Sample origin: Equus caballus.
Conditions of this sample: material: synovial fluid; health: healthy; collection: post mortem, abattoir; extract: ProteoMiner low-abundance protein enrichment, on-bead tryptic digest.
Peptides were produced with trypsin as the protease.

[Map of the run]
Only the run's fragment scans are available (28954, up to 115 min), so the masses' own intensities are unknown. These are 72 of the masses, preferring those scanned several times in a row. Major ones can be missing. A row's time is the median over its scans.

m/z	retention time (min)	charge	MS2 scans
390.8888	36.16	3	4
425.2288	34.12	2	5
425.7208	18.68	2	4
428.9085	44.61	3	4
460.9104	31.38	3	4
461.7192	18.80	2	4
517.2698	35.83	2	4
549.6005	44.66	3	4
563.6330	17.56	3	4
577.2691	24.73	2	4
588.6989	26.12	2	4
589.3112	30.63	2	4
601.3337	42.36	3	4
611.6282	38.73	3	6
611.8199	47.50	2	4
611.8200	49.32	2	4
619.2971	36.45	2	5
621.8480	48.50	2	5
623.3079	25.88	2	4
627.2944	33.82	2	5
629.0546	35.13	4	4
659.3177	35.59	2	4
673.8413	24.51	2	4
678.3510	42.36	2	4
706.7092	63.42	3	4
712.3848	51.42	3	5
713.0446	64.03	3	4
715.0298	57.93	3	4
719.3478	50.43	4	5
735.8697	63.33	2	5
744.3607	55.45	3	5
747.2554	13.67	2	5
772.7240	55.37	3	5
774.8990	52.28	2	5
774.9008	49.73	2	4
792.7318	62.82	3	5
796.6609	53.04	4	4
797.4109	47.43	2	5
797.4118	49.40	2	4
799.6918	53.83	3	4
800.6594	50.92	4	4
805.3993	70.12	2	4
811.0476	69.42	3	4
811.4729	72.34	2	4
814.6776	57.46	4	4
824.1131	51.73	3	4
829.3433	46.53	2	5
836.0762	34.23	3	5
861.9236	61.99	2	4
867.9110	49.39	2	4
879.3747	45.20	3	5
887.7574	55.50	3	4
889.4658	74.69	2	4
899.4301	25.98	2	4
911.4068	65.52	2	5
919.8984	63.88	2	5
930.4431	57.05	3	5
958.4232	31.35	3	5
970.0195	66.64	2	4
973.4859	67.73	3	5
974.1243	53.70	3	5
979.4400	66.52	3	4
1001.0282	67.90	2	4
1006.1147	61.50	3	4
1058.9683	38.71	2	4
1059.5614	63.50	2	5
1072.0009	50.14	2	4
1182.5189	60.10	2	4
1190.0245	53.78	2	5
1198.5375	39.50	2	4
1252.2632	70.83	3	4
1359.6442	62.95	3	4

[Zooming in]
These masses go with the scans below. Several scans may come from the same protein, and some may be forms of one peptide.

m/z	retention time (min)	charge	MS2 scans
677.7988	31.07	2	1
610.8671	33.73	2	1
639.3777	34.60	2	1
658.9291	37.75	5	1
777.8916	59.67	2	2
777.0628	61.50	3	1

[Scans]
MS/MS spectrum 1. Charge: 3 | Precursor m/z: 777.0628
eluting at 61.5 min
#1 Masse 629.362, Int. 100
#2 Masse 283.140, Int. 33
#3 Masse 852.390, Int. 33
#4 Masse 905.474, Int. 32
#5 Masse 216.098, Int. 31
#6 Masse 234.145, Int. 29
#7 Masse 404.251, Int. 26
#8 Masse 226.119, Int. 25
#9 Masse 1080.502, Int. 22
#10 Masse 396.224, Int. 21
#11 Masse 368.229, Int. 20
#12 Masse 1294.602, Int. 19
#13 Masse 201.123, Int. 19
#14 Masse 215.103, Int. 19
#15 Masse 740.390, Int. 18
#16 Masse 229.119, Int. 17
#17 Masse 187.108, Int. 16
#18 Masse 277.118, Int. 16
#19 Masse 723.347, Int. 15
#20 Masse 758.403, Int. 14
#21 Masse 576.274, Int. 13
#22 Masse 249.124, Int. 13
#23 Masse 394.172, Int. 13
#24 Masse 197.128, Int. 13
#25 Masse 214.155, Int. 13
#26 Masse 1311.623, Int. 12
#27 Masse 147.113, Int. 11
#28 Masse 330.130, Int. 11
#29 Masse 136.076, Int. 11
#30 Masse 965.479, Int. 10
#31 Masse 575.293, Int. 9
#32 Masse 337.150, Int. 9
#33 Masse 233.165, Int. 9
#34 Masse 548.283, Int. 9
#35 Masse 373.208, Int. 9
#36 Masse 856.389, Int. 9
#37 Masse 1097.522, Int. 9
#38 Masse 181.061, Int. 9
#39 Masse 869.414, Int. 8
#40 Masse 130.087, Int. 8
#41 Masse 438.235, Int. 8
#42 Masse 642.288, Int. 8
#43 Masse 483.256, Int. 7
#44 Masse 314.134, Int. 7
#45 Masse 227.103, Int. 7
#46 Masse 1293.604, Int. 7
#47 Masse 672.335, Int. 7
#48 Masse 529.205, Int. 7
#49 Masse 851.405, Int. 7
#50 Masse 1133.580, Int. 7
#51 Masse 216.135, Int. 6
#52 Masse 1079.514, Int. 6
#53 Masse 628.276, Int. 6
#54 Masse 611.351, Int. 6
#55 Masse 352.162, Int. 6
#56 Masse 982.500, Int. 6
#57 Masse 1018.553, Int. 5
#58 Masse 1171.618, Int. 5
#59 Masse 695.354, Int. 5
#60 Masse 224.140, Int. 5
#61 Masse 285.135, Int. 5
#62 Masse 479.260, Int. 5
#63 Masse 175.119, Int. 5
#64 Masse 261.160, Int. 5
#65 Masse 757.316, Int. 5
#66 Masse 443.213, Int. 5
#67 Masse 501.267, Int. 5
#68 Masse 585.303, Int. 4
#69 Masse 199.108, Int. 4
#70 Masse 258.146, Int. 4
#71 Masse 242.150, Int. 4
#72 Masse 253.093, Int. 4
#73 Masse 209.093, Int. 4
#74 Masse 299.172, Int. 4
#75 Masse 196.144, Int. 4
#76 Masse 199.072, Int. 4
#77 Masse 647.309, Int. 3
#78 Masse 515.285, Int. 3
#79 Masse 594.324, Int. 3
Matches:
- QLVDHFEIDVDIFEPQGISK (0.99)
Ion assignments:
629.362	y6
283.140	int(PQG)
852.390	b7-NH3
905.474	y8
234.145	y2
404.251	y4
226.119	int(PQ)
1080.502	b9-NH3
396.224	int(PQGI)
1294.602	b11-NH3
201.123	int(IS)
215.103	int(VD)
740.390	y7-H2O
229.119	int(ID)
187.108	int(VD-CO)
277.118	int(FE)
723.347	b6-NH3
758.403	y7
576.274	b5-NH3
249.124	int(FE-CO)
214.155	a2
1311.623	b11
147.113	y1
330.130	int(DVD)
965.479	b8-NH3
575.293	b5-H2O
233.165	int(IF-CO)
1097.522	b9
869.414	b7
130.087	y1-NH3
438.235	b4-H2O
483.256	int(PQGIS)
227.103	int(EP)
1293.604	b11-H2O
529.205	int(DHFE)
851.405	b7-H2O
1133.580	y10
216.135	y2-H2O
1079.514	b9-H2O
611.351	y6-H2O
352.162	int(VDH)
982.500	b8
1018.553	y9
224.140	b2-H2O
285.135	int(HF)
261.160	int(IF)
443.213	int(IDVD)
501.267	y9-NH3++
199.108	int(EP-CO)
258.146	y5-NH3++
242.150	b2
253.093	int(DH)
209.093	int(EP-H2O)
299.172	int(QGI)
647.309	b11-H2O++
515.285	y5-NH3

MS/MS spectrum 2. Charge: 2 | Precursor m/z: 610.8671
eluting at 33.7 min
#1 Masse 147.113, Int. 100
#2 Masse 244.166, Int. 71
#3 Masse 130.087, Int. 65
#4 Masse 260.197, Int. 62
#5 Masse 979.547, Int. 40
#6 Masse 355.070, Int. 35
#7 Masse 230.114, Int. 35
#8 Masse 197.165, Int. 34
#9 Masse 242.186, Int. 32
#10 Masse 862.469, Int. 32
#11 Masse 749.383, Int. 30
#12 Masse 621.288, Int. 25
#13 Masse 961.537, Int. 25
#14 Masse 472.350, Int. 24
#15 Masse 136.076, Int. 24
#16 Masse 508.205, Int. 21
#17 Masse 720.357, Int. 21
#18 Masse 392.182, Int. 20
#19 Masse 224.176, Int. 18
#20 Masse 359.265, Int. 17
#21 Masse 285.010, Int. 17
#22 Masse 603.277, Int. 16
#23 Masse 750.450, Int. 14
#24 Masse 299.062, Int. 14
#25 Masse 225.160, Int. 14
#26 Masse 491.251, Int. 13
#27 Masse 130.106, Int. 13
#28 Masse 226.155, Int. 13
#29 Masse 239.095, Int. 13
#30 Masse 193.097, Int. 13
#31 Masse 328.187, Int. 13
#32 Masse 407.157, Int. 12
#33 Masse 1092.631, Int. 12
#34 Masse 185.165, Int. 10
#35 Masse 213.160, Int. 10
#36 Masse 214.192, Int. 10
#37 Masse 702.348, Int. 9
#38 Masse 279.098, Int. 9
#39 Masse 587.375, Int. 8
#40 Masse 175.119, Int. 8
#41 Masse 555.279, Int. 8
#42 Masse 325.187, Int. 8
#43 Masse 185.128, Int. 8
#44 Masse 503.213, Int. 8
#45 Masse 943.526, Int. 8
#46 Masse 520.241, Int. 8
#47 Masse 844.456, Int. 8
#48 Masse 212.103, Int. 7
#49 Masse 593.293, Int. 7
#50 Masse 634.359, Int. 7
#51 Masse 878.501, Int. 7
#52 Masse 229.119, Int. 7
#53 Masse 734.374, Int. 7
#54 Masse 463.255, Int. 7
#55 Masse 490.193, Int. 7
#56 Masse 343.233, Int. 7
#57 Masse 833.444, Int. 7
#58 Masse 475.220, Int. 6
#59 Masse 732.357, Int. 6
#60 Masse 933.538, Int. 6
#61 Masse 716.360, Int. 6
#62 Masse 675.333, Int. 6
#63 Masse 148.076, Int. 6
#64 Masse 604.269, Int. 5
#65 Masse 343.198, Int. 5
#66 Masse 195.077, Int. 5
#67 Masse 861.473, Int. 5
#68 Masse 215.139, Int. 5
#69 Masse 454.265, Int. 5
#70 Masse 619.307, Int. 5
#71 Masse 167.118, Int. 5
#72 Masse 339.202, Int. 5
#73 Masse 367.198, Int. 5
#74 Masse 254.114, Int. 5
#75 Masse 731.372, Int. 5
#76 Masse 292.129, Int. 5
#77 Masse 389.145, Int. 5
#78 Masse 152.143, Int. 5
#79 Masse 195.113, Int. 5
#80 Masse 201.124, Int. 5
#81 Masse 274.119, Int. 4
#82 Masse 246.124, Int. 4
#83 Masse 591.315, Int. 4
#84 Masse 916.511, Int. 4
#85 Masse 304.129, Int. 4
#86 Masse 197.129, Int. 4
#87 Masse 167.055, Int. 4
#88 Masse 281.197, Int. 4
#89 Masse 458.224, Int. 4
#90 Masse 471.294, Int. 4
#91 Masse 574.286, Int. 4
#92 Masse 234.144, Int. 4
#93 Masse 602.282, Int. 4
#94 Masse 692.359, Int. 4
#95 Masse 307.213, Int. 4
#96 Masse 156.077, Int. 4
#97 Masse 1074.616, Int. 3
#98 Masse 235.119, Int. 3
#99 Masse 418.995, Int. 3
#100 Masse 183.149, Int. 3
Matches:
- KLTQYDLVIK (0.99)
Ion assignments:
147.113	y1
130.087	y1-NH3
260.197	y2
979.547	y8
230.114	int(TQ)
242.186	b2
862.469	b7
749.383	b6
961.537	b8
472.350	y4
136.076	immonium Y
508.205	int(TQYD)
392.182	int(YDL)
224.176	b2-H2O
359.265	y3
225.160	b2-NH3
491.251	int(YDLV)
328.187	int(DLV)
407.157	int(QYD)
1092.631	y9
185.165	int(LV-CO)
213.160	int(LV)
214.192	a2
279.098	int(YD)
587.375	y5
325.187	int(LTQ-H2O)
943.526	b8-H2O
520.241	int(QYDL)
844.456	b7-H2O
212.103	int(TQ-H2O)
634.359	b5
878.501	y7
229.119	int(DL)
343.233	b3
732.357	b6-NH3
933.538	a8
343.198	int(LTQ)
861.473	y7-NH3
215.139	int(LT)
454.265	b4-NH3
731.372	b6-H2O
292.129	int(QY)
201.124	int(DL-CO)
197.129	int(LT-H2O)
471.294	b4
1074.616	b9

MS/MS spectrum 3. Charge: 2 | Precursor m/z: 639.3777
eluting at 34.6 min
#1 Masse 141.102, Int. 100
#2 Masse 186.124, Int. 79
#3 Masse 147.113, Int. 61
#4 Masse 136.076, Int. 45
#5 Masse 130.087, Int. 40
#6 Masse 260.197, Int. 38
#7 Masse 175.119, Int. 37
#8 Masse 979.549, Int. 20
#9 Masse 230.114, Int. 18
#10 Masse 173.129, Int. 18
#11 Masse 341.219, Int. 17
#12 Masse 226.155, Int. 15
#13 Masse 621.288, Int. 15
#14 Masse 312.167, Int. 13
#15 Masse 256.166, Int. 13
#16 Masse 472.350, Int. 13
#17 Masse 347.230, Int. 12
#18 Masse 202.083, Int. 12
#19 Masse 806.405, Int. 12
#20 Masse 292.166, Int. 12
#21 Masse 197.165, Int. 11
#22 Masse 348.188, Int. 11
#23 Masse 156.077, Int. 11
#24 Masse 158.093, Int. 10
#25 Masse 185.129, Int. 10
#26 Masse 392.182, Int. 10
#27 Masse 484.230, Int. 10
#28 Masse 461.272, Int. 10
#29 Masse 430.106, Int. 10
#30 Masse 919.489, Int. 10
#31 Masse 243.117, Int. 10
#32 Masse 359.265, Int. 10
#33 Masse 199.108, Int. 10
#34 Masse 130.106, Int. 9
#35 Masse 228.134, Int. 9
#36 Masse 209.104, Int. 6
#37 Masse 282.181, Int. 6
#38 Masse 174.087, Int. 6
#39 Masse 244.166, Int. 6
Compared with scan 2, this peptide measures about 57.02 Da heavier. Recurring here: that scan's y1, y2, y3, y4 and y8. Shifted by that mass: scan 2's b6 to 806.405, b7 to 919.489.
Matches:
- [+57.0215]-KLTQYDLVIK (0.75)
- K[+57.0215]LTQYDLVIK (0.15)
Ion assignments, assuming the first:
186.124	b1
147.113	y1
136.076	immonium Y
130.087	y1-NH3
260.197	y2
979.549	y8
230.114	int(TQ)
472.350	y4
806.405	b6
392.182	int(YDL)
919.489	b7
359.265	y3
282.181	b2-NH3

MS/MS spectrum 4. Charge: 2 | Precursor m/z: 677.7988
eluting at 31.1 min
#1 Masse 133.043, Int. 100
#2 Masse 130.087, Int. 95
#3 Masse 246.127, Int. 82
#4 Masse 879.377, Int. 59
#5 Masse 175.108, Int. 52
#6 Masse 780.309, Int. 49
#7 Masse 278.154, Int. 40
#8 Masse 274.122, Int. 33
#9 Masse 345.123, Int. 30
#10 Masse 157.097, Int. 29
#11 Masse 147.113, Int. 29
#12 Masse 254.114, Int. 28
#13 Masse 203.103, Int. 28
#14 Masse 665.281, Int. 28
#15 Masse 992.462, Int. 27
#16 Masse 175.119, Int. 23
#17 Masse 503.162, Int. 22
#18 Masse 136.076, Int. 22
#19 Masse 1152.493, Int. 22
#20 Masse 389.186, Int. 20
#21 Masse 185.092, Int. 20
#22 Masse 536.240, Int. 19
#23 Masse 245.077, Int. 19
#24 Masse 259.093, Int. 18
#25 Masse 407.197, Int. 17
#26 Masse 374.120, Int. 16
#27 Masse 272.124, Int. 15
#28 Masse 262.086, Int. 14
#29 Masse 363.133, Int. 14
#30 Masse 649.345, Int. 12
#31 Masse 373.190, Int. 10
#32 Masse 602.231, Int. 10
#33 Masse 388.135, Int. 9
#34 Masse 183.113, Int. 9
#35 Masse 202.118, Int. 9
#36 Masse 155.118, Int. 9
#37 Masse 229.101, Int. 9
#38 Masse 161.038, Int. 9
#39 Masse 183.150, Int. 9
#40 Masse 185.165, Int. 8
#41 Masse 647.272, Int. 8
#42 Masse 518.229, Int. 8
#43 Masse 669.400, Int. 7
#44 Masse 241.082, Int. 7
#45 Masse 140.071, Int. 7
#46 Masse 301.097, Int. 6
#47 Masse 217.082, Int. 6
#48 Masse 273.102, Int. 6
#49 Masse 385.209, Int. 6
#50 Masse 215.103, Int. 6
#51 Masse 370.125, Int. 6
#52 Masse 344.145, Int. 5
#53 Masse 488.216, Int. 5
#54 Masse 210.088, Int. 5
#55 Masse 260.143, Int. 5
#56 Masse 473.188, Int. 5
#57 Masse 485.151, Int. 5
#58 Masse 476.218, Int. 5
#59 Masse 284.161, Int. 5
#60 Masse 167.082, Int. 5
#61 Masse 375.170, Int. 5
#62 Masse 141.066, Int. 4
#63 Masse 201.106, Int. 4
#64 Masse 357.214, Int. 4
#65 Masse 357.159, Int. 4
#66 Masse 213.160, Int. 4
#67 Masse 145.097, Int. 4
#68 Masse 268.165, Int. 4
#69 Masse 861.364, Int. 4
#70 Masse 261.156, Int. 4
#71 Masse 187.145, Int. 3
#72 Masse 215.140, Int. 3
Matches:
- TTC[+57.0215]LVDEEEMK (0.99)
Ion assignments:
133.043	immonium C(cam)
130.087	y1-NH3
246.127	int(C[+57.0215]L-CO)
879.377	y7
175.108	a2
780.309	y6
278.154	y2
274.122	int(C[+57.0215]L)
345.123	b3-H2O
147.113	y1
203.103	b2
665.281	y5
992.462	y8
503.162	int(DEEE)
1152.493	y9
389.186	y3-H2O
185.092	b2-H2O
536.240	y4
245.077	int(DE)
259.093	int(EE)
407.197	y3
374.120	int(DEE)
262.086	int(TC[+57.0215])
363.133	b3
373.190	int(C[+57.0215]LV)
388.135	int(EEE)
185.165	int(LV-CO)
647.272	y5-H2O
518.229	y4-H2O
241.082	int(EE-H2O)
217.082	int(DE-CO)
215.103	int(VD)
370.125	int(EEE-H2O)
344.145	int(VDE)
488.216	y8-NH3++
260.143	y2-H2O
473.188	int(VDEE)
476.218	b4
375.170	int(TC[+57.0215]L)
357.159	int(TC[+57.0215]L-H2O)
213.160	int(LV)
861.364	y7-H2O

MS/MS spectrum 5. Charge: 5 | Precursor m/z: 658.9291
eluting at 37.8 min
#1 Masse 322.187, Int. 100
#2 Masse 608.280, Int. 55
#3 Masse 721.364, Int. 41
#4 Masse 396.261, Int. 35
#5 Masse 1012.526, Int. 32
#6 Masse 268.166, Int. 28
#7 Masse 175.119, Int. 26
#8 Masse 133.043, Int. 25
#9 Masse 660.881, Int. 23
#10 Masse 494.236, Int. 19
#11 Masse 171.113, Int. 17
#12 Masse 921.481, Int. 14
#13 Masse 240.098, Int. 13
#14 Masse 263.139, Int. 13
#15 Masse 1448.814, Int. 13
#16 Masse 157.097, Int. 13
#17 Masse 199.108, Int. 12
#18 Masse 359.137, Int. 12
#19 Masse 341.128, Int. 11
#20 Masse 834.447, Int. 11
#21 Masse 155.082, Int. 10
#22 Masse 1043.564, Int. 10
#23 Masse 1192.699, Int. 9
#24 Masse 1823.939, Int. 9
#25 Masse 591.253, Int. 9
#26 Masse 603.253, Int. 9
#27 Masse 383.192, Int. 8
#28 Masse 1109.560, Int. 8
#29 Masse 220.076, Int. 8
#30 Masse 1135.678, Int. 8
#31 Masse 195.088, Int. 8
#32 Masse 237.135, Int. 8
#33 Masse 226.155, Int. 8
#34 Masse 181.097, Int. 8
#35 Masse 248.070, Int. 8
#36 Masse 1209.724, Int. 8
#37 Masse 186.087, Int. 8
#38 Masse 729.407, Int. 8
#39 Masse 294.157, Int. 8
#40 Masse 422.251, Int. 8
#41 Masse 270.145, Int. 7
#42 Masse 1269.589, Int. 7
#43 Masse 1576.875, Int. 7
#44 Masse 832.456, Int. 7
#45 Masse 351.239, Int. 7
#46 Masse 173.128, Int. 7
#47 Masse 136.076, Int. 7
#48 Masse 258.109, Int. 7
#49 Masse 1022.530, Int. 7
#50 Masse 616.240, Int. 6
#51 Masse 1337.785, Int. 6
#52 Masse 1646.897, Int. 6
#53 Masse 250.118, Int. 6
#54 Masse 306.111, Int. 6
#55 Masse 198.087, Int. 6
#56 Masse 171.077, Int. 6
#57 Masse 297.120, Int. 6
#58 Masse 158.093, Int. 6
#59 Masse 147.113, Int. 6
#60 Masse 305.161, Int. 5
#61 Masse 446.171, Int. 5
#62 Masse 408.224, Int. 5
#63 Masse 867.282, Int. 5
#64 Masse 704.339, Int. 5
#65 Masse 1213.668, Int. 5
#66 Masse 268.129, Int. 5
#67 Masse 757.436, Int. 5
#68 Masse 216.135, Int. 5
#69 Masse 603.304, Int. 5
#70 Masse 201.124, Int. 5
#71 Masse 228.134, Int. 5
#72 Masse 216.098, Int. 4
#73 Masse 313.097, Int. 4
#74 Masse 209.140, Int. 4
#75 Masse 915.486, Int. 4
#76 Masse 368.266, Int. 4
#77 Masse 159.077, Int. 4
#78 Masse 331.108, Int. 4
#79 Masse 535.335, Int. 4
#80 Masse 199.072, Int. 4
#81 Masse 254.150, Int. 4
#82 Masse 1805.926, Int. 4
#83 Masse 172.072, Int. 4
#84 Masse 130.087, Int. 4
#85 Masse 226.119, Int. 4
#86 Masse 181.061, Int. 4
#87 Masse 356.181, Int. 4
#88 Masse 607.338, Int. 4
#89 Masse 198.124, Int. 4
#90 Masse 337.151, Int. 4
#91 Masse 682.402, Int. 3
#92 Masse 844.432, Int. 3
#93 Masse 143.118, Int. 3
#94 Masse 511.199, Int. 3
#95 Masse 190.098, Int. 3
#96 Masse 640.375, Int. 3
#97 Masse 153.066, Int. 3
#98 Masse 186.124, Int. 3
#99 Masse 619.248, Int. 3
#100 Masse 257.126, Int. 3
Matches:
- KGHVLFRPTVGQQQSC[+57.0215]PTC[+57.0215]STSLLNGDFR (0.99)
Ion assignments:
322.187	y2
608.280	y5
721.364	y6
175.119	y1
133.043	immonium C(cam)
660.881	b12++
494.236	y4
171.113	int(PT-CO)
921.481	y8
1448.814	b13
157.097	int(VG)
199.108	int(PT)
359.137	int(C[+57.0215]PT)
341.128	int(C[+57.0215]PT-H2O)
834.447	y7
1192.699	b11
1823.939	b16
591.253	y5-NH3
1109.560	y10
220.076	int(SC[+57.0215]-CO)
1135.678	b10
195.088	int(GH)
237.135	int(HV)
181.097	int(PT-H2O)
248.070	int(SC[+57.0215])
186.087	int(GQ)
294.157	int(GHV)
422.251	b4
1269.589	y11
1576.875	b14
832.456	b15++
173.128	int(TV-CO)
1022.530	y9
198.087	int(QS-H2O)
158.093	y1-NH3
305.161	y2-NH3
446.171	int(SC[+57.0215]PT)
704.339	y6-NH3
201.124	int(TV)
228.134	int(LN)
216.098	int(QS)
209.140	int(HV-CO)
535.335	b5
1805.926	b16-H2O
172.072	int(NG)
682.402	b6
186.124	b2
257.126	int(QQ)

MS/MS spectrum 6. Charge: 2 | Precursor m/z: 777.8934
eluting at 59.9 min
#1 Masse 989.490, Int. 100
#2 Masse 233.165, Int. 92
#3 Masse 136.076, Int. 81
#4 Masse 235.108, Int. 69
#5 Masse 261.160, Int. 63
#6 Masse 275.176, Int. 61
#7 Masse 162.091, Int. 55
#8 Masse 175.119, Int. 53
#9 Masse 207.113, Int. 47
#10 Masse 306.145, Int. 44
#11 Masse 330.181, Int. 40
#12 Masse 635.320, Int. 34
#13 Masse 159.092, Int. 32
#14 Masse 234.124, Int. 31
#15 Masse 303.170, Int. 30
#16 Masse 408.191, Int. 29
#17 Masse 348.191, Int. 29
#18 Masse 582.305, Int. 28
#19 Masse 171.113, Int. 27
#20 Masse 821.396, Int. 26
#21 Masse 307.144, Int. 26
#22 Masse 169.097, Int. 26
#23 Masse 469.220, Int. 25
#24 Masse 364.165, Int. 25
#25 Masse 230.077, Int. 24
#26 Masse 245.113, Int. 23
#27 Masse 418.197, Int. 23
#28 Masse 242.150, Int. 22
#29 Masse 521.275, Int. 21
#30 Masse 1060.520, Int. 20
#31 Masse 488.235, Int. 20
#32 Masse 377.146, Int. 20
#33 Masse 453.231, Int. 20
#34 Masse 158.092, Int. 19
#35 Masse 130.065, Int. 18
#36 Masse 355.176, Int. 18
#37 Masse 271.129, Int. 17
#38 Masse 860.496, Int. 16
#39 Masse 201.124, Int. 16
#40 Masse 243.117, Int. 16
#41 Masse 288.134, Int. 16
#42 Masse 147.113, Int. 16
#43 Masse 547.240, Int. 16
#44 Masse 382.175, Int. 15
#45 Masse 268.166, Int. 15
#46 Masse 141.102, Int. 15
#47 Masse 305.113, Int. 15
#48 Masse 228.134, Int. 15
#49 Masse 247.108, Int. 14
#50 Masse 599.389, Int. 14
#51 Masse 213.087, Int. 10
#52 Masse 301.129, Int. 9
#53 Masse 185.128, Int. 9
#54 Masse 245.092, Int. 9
Matches:
- LFSFAPAWNLTC[+57.0215]K (0.99)
Ion assignments:
989.490	y8
233.165	a2
261.160	b2
306.145	int(SFA)
330.181	b3-H2O
635.320	y5
159.092	immonium W
408.191	y3
348.191	b3
582.305	int(PAWNL)
821.396	y6
307.144	y2
469.220	int(PAWN)
364.165	int(FSF-H2O)
521.275	y4
1060.520	y9
355.176	int(PAW)
288.134	int(SFA-H2O)
147.113	y1
382.175	int(FSF)

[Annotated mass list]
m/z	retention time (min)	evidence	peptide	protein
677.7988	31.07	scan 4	TTC[+57.0215]LVDEEEMK	ITIH1
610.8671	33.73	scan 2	KLTQYDLVIK	ITIH1
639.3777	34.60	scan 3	[+57.0215]-KLTQYDLVIK (site uncertain)	ITIH1
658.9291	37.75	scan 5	KGHVLFRPTVGQQQSC[+57.0215]PTC[+57.0215]STSLLNGDFR	ITIH1
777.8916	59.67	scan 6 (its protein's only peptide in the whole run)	LFSFAPAWNLTC[+57.0215]K	PYCARD (rests on one peptide)
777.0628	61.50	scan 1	QLVDHFEIDVDIFEPQGISK	ITIH1

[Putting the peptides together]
- Scans 1, 2, 3, 4 and 5: 4 peptides of Inter-alpha-trypsin inhibitor heavy chain H1 (ITIH1, A0A9L0S1S1). These scans cover residues 170-179, 184-203, 228-256 and 537-547 of its 908 residues.